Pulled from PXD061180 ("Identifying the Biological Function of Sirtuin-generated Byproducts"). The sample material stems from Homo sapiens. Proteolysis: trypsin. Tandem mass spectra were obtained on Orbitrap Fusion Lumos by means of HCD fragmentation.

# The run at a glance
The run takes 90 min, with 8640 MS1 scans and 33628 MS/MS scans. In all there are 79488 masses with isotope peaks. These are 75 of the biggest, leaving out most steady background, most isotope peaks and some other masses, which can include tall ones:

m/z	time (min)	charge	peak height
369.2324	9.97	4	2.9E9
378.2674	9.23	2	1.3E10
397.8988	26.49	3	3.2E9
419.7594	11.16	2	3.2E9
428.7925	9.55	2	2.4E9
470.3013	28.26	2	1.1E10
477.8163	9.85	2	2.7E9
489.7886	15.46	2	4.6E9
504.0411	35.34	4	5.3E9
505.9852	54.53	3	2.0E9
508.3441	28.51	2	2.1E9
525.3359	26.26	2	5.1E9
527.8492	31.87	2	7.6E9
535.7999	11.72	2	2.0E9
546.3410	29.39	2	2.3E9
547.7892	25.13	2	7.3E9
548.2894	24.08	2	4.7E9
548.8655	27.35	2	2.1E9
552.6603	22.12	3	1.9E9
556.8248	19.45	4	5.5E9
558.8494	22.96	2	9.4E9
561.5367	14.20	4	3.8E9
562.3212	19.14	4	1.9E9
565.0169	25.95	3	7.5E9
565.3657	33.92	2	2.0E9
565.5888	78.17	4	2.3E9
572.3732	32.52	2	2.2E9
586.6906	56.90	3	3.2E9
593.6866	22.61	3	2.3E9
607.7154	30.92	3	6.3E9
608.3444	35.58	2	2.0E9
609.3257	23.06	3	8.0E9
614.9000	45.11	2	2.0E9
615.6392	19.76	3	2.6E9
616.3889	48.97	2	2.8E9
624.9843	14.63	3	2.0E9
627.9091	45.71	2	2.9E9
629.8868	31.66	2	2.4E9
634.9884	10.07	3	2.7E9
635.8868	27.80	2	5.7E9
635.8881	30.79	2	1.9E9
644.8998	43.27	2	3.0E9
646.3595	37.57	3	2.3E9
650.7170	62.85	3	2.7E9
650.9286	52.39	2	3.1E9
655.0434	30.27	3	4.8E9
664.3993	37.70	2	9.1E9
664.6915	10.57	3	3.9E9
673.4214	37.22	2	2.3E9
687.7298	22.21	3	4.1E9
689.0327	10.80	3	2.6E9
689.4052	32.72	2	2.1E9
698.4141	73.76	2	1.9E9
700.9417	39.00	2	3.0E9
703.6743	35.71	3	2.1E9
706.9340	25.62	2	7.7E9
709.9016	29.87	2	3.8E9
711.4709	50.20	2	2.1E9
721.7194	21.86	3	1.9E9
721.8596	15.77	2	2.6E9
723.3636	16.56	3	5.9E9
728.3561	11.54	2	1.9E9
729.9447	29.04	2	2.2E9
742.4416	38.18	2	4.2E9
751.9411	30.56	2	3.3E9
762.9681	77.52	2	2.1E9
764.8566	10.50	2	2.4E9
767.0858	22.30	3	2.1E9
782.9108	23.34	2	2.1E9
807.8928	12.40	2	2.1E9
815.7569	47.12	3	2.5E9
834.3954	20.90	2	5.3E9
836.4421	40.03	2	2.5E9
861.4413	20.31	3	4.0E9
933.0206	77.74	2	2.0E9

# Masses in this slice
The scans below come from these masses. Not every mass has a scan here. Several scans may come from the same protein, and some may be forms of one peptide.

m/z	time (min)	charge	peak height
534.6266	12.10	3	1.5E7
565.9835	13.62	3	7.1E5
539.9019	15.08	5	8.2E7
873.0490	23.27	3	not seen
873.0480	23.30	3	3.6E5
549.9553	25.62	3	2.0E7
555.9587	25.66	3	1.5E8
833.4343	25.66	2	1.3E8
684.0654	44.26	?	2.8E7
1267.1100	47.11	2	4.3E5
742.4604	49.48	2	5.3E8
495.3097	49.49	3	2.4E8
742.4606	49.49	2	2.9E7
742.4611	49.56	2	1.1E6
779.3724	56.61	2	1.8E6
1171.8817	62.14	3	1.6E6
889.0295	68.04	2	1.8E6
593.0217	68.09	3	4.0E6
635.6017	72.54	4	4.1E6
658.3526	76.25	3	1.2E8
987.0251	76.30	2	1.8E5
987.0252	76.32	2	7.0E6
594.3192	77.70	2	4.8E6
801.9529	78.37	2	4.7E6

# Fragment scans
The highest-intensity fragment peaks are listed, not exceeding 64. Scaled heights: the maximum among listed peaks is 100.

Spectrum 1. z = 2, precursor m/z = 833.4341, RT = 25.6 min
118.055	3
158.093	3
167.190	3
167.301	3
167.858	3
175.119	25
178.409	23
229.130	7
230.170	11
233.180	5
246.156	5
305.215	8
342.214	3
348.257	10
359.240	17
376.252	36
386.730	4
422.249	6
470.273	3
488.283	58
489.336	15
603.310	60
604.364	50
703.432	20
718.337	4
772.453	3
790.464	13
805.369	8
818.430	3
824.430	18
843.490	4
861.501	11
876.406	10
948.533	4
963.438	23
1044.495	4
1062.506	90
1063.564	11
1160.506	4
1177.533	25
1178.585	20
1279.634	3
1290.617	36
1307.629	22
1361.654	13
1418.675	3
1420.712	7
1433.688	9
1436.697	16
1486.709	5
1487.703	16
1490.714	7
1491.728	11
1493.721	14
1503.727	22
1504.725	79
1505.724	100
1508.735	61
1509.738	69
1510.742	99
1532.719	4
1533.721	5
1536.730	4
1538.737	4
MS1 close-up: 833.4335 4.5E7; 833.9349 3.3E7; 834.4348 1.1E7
Ions assigned:
y1-NH3: 158.09
y1: 175.12
y2-NH3: 229.13
y2: 246.16
intact tag: 305.22
y3-NH3: 342.21
a1: 348.26
y3: 359.24
b1: 376.25
y4-H2O: 470.27
y4: 488.28
b2: 489.34
y5: 603.31
b3: 604.36
b4: 703.43
y6: 718.34
b5-H2O: 772.45
b5: 790.46
y7: 805.37
prec-H2O²⁺: 824.43
b6-H2O: 843.49
b6: 861.50
y8: 876.41
b7: 948.53
y9: 963.44
y10-H2O: 1044.50
y10: 1062.51
b8: 1063.56
y11-NH3: 1160.51
y11: 1177.53
b9: 1178.59
a10: 1279.63
y12: 1290.62
b10: 1307.63
b11: 1420.71
Peptide: [TMTpro]-ALDVSASDDEIAR
Estimated confidence: 99%
Close rivals: none found

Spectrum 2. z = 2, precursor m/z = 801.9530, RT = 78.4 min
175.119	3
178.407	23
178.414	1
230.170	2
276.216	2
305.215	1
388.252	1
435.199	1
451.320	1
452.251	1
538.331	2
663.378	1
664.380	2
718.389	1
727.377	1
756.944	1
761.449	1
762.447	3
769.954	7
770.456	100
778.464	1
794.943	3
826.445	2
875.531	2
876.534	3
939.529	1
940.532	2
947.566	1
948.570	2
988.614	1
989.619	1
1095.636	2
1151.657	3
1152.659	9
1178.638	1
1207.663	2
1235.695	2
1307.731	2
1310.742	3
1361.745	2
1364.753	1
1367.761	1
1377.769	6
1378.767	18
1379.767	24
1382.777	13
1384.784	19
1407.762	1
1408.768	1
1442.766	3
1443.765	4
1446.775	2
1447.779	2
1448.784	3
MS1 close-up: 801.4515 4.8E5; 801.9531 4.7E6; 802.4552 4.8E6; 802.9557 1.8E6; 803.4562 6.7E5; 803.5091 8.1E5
Ions assigned:
y1: 175.12
intact tag: 305.22
y3-NH3: 435.20
b1: 452.25
b4-CH4SO: 663.38
y5: 664.38
b4: 727.38
b5-CH4SO: 762.45
prec-CH4SO²⁺: 769.95
b5: 826.45
b6-CH4SO: 875.53
y7: 876.53
b6: 939.53
y8: 947.57
b7-CH4SO: 988.61
y10: 1151.66
Peptide: [TMTpro]-M[Oxidation]GFAVLLVNYR
Estimated confidence: 90%
Close rivals: none found

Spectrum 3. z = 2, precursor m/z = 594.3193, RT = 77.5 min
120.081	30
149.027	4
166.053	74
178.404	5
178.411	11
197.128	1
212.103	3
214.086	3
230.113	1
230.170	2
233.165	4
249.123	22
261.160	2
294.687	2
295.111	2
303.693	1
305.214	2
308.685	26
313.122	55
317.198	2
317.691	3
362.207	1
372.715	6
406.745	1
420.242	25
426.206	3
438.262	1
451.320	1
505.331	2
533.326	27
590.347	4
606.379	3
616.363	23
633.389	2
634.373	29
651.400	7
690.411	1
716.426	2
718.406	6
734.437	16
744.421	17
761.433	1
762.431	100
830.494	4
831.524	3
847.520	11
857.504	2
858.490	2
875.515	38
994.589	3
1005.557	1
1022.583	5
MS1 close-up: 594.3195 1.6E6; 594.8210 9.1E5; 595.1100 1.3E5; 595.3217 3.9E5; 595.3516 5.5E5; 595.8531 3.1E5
Ions assigned:
imm(F): 120.08
y1: 166.05
internal TQ-H2O: 212.10
internal TQ: 230.11
internal LF-CO: 233.17
y2-CH4SO: 249.12
internal LF: 261.16
y2-H2O: 295.11
intact tag: 305.21
y2: 313.12
y3-CH4SO: 362.21
b1: 420.24
y3: 426.21
a2: 505.33
b2: 533.33
a3: 606.38
b3-H2O: 616.36
b3: 634.37
a4: 734.44
b4-H2O: 744.42
b4: 762.43
a5: 847.52
b5-H2O: 857.50
b5-NH3: 858.49
b5: 875.52
a6: 994.59
b6-NH3: 1005.56
b6: 1022.58
Peptide: [TMTpro]-DLTQLFM[Oxidation]
Estimated confidence: 99%
Close rivals: none found

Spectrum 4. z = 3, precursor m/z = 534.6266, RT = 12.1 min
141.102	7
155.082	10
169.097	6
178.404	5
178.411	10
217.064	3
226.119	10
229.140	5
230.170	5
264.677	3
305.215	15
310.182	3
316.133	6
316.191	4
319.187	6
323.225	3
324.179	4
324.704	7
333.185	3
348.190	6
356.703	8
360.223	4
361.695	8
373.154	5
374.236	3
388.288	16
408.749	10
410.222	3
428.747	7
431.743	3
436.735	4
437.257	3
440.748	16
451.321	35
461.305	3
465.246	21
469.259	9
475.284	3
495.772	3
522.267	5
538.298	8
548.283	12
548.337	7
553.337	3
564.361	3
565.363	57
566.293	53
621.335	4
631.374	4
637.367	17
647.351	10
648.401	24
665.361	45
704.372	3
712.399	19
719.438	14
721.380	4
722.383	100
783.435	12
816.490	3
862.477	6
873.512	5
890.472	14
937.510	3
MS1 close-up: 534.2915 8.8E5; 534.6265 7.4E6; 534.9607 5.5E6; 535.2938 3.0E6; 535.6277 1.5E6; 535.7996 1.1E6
Ions assigned:
internal PA-CO: 141.10
internal GP: 155.08
internal PA: 169.10
internal GPA: 226.12
intact tag: 305.22
internal PAM[Oxidation]: 316.13
y3-CH4SO²⁺: 324.70
y3-NH3²⁺: 348.19
y3²⁺: 356.70
internal GPAM[Oxidation]: 373.15
y5-CH4SO²⁺: 408.75
y6-CH4SO²⁺: 437.26
y5²⁺: 440.75
y1: 451.32
b1: 465.25
y6²⁺: 469.26
a2: 538.30
b2-H2O: 548.28
y2-NH3: 548.34
y2: 565.36
b2: 566.29
a3: 637.37
b3-H2O: 647.35
y3-CH4SO: 648.40
b3: 665.36
b4-H2O: 704.37
y3: 712.40
y4-CH4SO: 719.44
b4: 722.38
y4: 783.44
y5-CH4SO: 816.49
a6: 862.48
y6-CH4SO: 873.51
b6: 890.47
y6: 937.51
Peptide: [TMTpro]-C[Carbamidomethyl]TVGPAM[Oxidation]NK[TMTpro]
Estimated confidence: 99%
Close rivals: none found

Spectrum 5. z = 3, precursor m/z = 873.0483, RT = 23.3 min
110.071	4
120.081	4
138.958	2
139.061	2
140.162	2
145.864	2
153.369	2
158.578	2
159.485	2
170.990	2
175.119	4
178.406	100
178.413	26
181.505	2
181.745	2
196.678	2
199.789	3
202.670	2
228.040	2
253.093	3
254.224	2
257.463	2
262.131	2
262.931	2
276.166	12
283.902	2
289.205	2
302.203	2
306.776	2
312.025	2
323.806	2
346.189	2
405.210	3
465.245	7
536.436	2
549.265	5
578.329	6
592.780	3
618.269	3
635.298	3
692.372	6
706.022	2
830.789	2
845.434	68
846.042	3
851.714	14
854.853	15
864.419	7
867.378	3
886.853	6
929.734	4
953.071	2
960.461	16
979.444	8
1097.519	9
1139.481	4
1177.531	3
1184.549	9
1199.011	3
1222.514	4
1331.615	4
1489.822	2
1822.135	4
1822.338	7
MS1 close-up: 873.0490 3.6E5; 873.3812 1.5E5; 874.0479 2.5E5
Ions assigned:
imm(H): 110.07
imm(F): 120.08
y1: 175.12
internal HD: 253.09
y2: 276.17
y3: 405.21
b1: 465.25
y9²⁺: 549.27
b2: 578.33
y10²⁺: 592.78
y5-NH3: 618.27
y5: 635.30
b3: 692.37
y7: 845.43
prec-CH4SO³⁺: 851.71
b5: 864.42
prec-NH3³⁺: 867.38
b12²⁺: 886.85
y8: 960.46
b6: 979.44
y9: 1097.52
b7: 1139.48
y10: 1184.55
b8-CH4SO: 1222.51
y11: 1331.62
Peptide: [TMTpro]-C[Carbamidomethyl]INGDDC[Carbamidomethyl]M[Oxidation]FSHDPLTEETR
Estimated confidence: 99%
Close rivals: none found

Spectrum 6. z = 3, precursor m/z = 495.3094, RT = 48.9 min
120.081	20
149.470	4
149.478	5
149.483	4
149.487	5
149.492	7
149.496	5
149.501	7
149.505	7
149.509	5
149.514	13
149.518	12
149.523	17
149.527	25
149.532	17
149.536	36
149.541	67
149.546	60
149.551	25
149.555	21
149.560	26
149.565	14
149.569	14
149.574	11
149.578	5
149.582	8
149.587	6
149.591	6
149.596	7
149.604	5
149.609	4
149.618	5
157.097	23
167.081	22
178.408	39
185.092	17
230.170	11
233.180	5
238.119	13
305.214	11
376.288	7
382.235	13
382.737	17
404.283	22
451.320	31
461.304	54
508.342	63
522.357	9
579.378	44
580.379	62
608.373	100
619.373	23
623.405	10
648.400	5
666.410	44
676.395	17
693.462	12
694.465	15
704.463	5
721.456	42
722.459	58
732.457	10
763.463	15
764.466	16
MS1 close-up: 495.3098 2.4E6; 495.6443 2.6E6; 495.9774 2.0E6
Ions assigned:
imm(F): 120.08
intact tag: 305.21
a1: 376.29
y5²⁺: 382.24
b1: 404.28
y1: 451.32
b2: 461.30
y2: 508.34
y3: 579.38
a3: 580.38
b3: 608.37
y4-H2O: 648.40
y4: 666.41
a4: 693.46
b4: 721.46
y5: 763.46
Peptide: [TMTpro]-VGFLPSAGK[TMTpro]
Estimated confidence: 99%
Close rivals: none found

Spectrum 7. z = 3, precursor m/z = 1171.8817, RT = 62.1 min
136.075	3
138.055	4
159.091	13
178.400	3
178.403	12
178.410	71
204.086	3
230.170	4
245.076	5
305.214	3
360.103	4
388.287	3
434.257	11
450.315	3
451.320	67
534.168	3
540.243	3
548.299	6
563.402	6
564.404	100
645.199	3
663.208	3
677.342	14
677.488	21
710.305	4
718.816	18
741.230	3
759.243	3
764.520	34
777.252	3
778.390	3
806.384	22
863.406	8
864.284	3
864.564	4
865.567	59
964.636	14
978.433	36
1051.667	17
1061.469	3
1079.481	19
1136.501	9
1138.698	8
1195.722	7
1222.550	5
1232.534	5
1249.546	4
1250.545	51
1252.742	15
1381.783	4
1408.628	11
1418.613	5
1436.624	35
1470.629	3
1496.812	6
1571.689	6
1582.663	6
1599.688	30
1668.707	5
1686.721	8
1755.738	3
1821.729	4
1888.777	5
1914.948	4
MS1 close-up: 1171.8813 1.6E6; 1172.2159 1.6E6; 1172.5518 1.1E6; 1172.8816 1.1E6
Ions assigned:
imm(Y): 136.08
imm(W): 159.09
internal DE: 245.08
intact tag: 305.21
internal DED: 360.10
b1: 434.26
y1: 451.32
b2: 548.30
y2: 564.40
b3: 677.34
y3: 677.49
y4: 764.52
a4: 778.39
b4: 806.38
b5: 863.41
y5: 865.57
y6: 964.64
b6: 978.43
y7: 1051.67
b7-H2O: 1061.47
b7: 1079.48
b8: 1136.50
y8: 1138.70
y9: 1195.72
a9: 1222.55
b9-H2O: 1232.53
b9: 1250.55
y10: 1252.74
y11: 1381.78
a10: 1408.63
b10-H2O: 1418.61
b10: 1436.62
y12: 1496.81
a11: 1571.69
b11-NH3: 1582.66
b11: 1599.69
b12-H2O: 1668.71
b12: 1686.72
b13-H2O: 1755.74
b14: 1888.78
y16: 1914.95
Peptide: [TMTpro]-ENEEGDTGNWYSSDEDEGGSSVTSILK[TMTpro]
Estimated confidence: 99%
Close rivals: none found

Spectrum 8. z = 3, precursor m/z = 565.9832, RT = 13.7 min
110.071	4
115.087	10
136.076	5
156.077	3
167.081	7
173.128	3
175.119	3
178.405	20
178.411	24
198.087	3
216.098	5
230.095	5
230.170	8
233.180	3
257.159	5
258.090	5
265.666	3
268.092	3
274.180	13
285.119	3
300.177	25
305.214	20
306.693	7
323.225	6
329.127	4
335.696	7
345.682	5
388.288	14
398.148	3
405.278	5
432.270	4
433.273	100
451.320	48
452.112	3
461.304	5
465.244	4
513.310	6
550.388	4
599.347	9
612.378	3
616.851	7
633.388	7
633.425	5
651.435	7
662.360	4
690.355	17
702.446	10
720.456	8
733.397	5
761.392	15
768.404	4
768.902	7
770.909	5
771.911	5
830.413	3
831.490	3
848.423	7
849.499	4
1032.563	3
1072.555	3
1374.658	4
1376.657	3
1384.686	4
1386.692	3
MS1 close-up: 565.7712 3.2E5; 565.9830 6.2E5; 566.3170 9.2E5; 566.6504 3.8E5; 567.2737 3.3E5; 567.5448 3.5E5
Ions assigned:
internal QS[Dehydrated]: 198.09
internal SQ: 216.10
internal PC[Carbamidomethyl]-CO: 230.10
internal PC[Carbamidomethyl]: 258.09
internal SQS[Dehydrated]: 285.12
intact tag: 305.21
internal PC[Carbamidomethyl]A: 329.13
a1: 405.28
b1: 433.27
y1: 451.32
y3-H2O: 633.43
y3: 651.44
a3: 662.36
b3: 690.36
y4-H2O: 702.45
y4: 720.46
a4: 733.40
b4: 761.39
b5-H2O: 830.41
y5-NH3: 831.49
b5: 848.42
Peptide: [TMTpro]-QPC[Carbamidomethyl]ASQS[Dehydrated]SLK[TMTpro]
Estimated confidence: 70%
Close rivals: [TMTpro]-QPC[Carbamidomethyl]ASQSS[Dehydrated]LK[TMTpro] - 20%
The site of the modification is ambiguous.

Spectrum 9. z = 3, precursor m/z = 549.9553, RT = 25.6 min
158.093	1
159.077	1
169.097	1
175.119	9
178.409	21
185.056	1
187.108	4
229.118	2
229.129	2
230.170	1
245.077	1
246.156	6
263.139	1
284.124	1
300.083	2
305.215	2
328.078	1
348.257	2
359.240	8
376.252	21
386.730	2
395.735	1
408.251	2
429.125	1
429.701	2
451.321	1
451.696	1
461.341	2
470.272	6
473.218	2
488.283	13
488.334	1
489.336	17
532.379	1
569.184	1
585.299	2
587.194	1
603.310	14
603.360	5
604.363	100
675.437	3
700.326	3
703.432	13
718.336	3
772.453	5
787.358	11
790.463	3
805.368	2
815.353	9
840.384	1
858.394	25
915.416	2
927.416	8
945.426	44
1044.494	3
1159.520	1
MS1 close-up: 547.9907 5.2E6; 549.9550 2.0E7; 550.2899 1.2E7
Against scan 1, the neutral mass is about 18.01 Da lighter. Shared peaks include that scan's b4, b5, y1, y2, y3, y4, y5 and y6. Shifted by that mass: scan 1's y7 to 787.36, y8 to 858.39, y9 to 945.43, y10 to 1044.49, y11 to 1159.52.
Ions assigned:
y1-NH3: 158.09
internal SA: 159.08
internal VS-H2O: 169.10
y1: 175.12
internal S[Dehydrated]D: 185.06
internal VS: 187.11
internal LD: 229.12
y2-NH3: 229.13
internal DE: 245.08
y2: 246.16
internal S[Dehydrated]DD: 300.08
intact tag: 305.22
a1: 348.26
y3: 359.24
b1: 376.25
internal S[Dehydrated]DDE: 429.13
y8²⁺: 429.70
a2: 461.34
y4-H2O: 470.27
y9²⁺: 473.22
y4: 488.28
b2: 489.34
y5-H2O: 585.30
y5: 603.31
b3: 604.36
a4: 675.44
y6-H2O: 700.33
b4: 703.43
y6: 718.34
b5-H2O: 772.45
y7: 787.36
b5: 790.46
y8-H2O: 840.38
y8: 858.39
y9-H2O: 927.42
y9: 945.43
y10: 1044.49
y11: 1159.52
Peptide: [TMTpro]-ALDVSAS[Dehydrated]DDEIAR
Estimated confidence: 65%
Close rivals: [TMTpro]-ALDVSASD[Dehydrated]DEIAR - 20%
The site of the modification is ambiguous.

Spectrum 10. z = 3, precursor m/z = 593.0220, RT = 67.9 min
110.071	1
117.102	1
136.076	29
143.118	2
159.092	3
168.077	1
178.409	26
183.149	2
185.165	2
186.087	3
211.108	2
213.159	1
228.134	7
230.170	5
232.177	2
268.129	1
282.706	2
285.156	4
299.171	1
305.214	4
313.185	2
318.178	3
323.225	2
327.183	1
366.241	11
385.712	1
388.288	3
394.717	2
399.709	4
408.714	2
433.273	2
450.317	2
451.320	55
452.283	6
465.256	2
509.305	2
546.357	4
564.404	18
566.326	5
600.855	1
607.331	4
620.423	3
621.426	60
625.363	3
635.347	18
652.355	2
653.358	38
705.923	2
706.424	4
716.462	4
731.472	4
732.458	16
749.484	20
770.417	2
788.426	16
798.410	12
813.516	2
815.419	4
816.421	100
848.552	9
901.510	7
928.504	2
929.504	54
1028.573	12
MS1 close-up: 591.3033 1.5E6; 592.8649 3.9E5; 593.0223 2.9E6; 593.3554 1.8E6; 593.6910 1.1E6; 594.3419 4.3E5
Ions assigned:
imm(Y): 136.08
internal IV-CO: 185.17
internal QG: 186.09
internal IV: 213.16
internal VQ: 228.13
y2²⁺: 282.71
internal VQG: 285.16
internal QGL: 299.17
intact tag: 305.21
y1: 451.32
b1: 452.28
b2: 509.31
y2: 564.40
b3: 566.33
y3: 621.43
a4: 625.36
b4-H2O: 635.35
b4: 653.36
y4-H2O: 731.47
y4-NH3: 732.46
y4: 749.48
a5: 788.43
b5-H2O: 798.41
b5: 816.42
y5: 848.55
a6: 901.51
b6: 929.50
b7: 1028.57
Peptide: [TMTpro]-FGGSYIVQGLK[TMTpro]
Estimated confidence: 99%
Close rivals: none found

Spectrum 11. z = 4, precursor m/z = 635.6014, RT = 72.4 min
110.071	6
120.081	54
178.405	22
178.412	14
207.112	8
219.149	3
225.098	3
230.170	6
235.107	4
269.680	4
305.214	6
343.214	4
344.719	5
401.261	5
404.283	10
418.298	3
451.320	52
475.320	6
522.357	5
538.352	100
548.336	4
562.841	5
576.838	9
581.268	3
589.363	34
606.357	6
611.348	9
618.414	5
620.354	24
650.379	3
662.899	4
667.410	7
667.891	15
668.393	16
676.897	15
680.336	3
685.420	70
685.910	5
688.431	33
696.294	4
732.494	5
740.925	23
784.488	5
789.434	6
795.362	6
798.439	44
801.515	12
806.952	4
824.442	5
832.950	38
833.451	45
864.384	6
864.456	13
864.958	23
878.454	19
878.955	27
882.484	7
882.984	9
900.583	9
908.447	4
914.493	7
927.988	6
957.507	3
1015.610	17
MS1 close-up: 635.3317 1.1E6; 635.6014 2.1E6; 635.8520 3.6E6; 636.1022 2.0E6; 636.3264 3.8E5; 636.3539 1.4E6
Ions assigned:
imm(H): 110.07
imm(F): 120.08
internal FS-CO: 207.11
internal HS: 225.10
internal FS: 235.11
y2²⁺: 269.68
intact tag: 305.21
y3²⁺: 343.21
b1: 404.28
y1: 451.32
b2: 475.32
y2: 538.35
b8²⁺: 576.84
b3: 589.36
b9-H2O²⁺: 611.35
b9²⁺: 620.35
y3-H2O: 667.41
b10-H2O²⁺: 667.89
y3-NH3: 668.39
b10²⁺: 676.90
y3: 685.42
b4: 688.43
b11²⁺: 740.93
y4: 784.49
b12-H2O²⁺: 789.43
b12²⁺: 798.44
b5: 801.52
b13²⁺: 878.45
b13²⁺ isotope: 878.96
b6: 900.58
b14²⁺: 927.99
b7: 1015.61
Peptide: [TMTpro]-VANVIVDHSLQDC[Carbamidomethyl]VFSK[TMTpro]
Estimated confidence: 99%
Close rivals: none found

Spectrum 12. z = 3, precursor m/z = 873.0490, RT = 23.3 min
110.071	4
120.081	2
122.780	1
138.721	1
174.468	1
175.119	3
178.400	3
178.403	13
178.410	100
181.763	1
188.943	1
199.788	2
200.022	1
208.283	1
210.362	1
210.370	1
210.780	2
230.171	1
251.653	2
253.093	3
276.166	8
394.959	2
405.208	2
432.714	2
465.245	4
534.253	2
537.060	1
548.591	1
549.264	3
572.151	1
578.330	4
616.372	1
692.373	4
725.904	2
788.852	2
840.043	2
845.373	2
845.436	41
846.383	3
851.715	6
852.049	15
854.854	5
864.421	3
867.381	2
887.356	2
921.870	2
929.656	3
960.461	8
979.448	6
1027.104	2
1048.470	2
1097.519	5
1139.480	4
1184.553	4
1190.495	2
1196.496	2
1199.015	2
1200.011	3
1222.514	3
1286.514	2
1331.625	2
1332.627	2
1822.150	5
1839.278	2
The same precursor as scan 5 and at about the same time. The peaks in common include scan 5's y2, y3, y7, y8, y9, y9²⁺, y10 and y11.
Ions assigned:
imm(H): 110.07
imm(F): 120.08
y1: 175.12
y2: 276.17
y3: 405.21
b1: 465.25
y4: 534.25
y9²⁺: 549.26
b2: 578.33
b3: 692.37
y7: 845.44
prec-CH4SO³⁺: 851.72
prec-CH4SO³⁺ isotope: 852.05
b5: 864.42
y8: 960.46
b6: 979.45
y9: 1097.52
b7: 1139.48
y10: 1184.55
b8-CH4SO: 1222.51
b8: 1286.51
y11: 1331.63
y11 isotope: 1332.63
Peptide: [TMTpro]-C[Carbamidomethyl]INGDDC[Carbamidomethyl]M[Oxidation]FSHDPLTEETR
Estimated confidence: 99%
Close rivals: none found

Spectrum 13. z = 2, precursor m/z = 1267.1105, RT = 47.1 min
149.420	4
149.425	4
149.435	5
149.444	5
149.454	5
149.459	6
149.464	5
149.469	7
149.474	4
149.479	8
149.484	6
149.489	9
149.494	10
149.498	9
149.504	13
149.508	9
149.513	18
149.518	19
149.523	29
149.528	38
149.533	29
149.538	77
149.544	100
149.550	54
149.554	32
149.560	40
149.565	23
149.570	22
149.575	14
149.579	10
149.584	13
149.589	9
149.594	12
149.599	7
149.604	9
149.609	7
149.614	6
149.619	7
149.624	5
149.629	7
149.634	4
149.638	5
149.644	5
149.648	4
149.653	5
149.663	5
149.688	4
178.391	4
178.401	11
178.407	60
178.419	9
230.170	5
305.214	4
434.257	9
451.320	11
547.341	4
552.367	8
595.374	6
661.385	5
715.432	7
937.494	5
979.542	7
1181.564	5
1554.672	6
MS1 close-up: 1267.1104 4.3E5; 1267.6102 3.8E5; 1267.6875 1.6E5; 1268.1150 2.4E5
Ions assigned:
intact tag: 305.21
b1: 434.26
y1: 451.32
b2: 547.34
y2: 552.37
b3: 661.39
y3: 715.43
b5: 937.49
y5: 979.54
b7: 1181.56
b10: 1554.67
Peptide: [TMTpro]-ELNFEEDEEDTYYTK[TMTpro]
Estimated confidence: 90%
Close rivals: none found

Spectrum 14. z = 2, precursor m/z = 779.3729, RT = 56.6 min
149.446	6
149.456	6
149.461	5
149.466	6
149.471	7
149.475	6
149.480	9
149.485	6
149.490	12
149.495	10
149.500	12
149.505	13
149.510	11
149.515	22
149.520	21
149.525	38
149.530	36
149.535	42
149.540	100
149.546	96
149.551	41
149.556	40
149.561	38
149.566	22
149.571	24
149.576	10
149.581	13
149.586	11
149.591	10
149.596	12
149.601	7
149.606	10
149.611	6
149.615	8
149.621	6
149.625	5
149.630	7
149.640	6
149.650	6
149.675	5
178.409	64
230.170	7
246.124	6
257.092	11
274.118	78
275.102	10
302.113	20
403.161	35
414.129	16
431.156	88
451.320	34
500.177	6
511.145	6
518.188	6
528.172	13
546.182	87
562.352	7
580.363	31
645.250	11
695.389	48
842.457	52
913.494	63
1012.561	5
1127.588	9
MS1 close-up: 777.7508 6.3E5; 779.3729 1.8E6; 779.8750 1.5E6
Ions assigned: -
Peptide: unknown

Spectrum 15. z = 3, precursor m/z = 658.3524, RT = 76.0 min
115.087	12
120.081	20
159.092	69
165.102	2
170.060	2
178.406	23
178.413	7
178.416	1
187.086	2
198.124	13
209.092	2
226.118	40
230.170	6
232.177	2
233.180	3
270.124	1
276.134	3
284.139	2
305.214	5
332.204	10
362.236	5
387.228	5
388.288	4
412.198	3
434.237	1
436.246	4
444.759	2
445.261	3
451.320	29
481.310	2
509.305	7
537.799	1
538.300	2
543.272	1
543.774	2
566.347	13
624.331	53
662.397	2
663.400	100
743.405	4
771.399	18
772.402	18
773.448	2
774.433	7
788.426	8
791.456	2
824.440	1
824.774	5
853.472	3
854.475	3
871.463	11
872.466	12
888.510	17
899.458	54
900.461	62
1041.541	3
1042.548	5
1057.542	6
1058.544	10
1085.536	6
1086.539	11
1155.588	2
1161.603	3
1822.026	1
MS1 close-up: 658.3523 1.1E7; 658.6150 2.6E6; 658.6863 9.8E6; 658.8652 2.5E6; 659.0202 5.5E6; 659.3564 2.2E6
Ions assigned:
imm(F): 120.08
imm(W): 159.09
internal PQ-CO: 198.12
internal PQ: 226.12
internal FQ: 276.13
internal WP: 284.14
intact tag: 305.21
y3²⁺: 332.20
b1: 362.24
y4-H2O²⁺: 387.23
internal QWP: 412.20
y5-NH3²⁺: 436.25
y5²⁺: 444.76
y1: 451.32
a2: 481.31
b2: 509.31
y6²⁺: 537.80
y2: 566.35
b3: 624.33
y3: 663.40
a4: 743.41
b4: 771.40
y4-H2O: 773.45
y4-NH3: 774.43
y4: 791.46
a5: 871.46
a5 isotope: 872.47
y5: 888.51
b5: 899.46
b5 isotope: 900.46
a6: 1057.54
b6: 1085.54
Peptide: [TMTpro]-GFDFQWPQPDK[TMTpro]
Estimated confidence: 99%
Close rivals: none found

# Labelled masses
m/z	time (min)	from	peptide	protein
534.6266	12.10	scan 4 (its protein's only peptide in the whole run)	[TMTpro]-C[Carbamidomethyl]TVGPAM[Oxidation]NK[TMTpro]	MET (rests on one peptide)
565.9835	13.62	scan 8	[TMTpro]-QPC[Carbamidomethyl]ASQS[Dehydrated]SLK[TMTpro] (site uncertain)	UPF1
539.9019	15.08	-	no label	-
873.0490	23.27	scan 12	[TMTpro]-C[Carbamidomethyl]INGDDC[Carbamidomethyl]M[Oxidation]FSHDPLTEETR	ZC3H4
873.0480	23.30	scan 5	[TMTpro]-C[Carbamidomethyl]INGDDC[Carbamidomethyl]M[Oxidation]FSHDPLTEETR	ZC3H4
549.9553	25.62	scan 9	[TMTpro]-ALDVSAS[Dehydrated]DDEIAR (site uncertain)	APEH
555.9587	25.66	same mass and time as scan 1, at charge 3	[TMTpro]-ALDVSASDDEIAR	APEH
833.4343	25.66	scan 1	[TMTpro]-ALDVSASDDEIAR	APEH
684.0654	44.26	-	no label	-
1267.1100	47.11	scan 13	[TMTpro]-ELNFEEDEEDTYYTK[TMTpro]	UPF1
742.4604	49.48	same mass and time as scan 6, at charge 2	[TMTpro]-VGFLPSAGK[TMTpro]	APEH
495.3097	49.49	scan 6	[TMTpro]-VGFLPSAGK[TMTpro]	APEH
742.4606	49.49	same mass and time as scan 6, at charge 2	[TMTpro]-VGFLPSAGK[TMTpro]	APEH
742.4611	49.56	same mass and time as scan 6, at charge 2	[TMTpro]-VGFLPSAGK[TMTpro]	APEH
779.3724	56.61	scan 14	no label	-
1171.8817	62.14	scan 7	[TMTpro]-ENEEGDTGNWYSSDEDEGGSSVTSILK[TMTpro]	ZC3H4
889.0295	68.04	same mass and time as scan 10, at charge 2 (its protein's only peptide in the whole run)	[TMTpro]-FGGSYIVQGLK[TMTpro]	TIMELESS (rests on one peptide)
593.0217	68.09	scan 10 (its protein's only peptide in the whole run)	[TMTpro]-FGGSYIVQGLK[TMTpro]	TIMELESS (rests on one peptide)
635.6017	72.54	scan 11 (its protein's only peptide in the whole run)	[TMTpro]-VANVIVDHSLQDC[Carbamidomethyl]VFSK[TMTpro]	MIF4GD (rests on one peptide)
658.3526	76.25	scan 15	[TMTpro]-GFDFQWPQPDK[TMTpro]	UPF1
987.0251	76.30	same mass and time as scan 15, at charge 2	[TMTpro]-GFDFQWPQPDK[TMTpro]	UPF1
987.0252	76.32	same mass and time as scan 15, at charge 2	[TMTpro]-GFDFQWPQPDK[TMTpro]	UPF1
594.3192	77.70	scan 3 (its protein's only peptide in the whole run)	[TMTpro]-DLTQLFM[Oxidation]	DPP7 (rests on one peptide)
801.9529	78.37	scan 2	[TMTpro]-M[Oxidation]GFAVLLVNYR	APEH

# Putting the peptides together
- Scans 1, 2, 6 and 9: 3 peptides of Acylamino-acid-releasing enzyme (APEH, P13798). These scans cover residues 181-193, 435-443 and 528-538 of its 732 residues.
- Scans 5, 7 and 12: 2 peptides of Zinc finger CCCH domain-containing protein 4 (ZC3H4, Q9UPT8). These scans cover residues 457-475 and 796-822 of its 1303 residues.
- Scans 8, 13 and 15: 3 peptides of Regulator of nonsense transcripts 1 (UPF1, Q92900). These scans cover residues 102-116, 211-220 and 745-755 of its 1129 residues.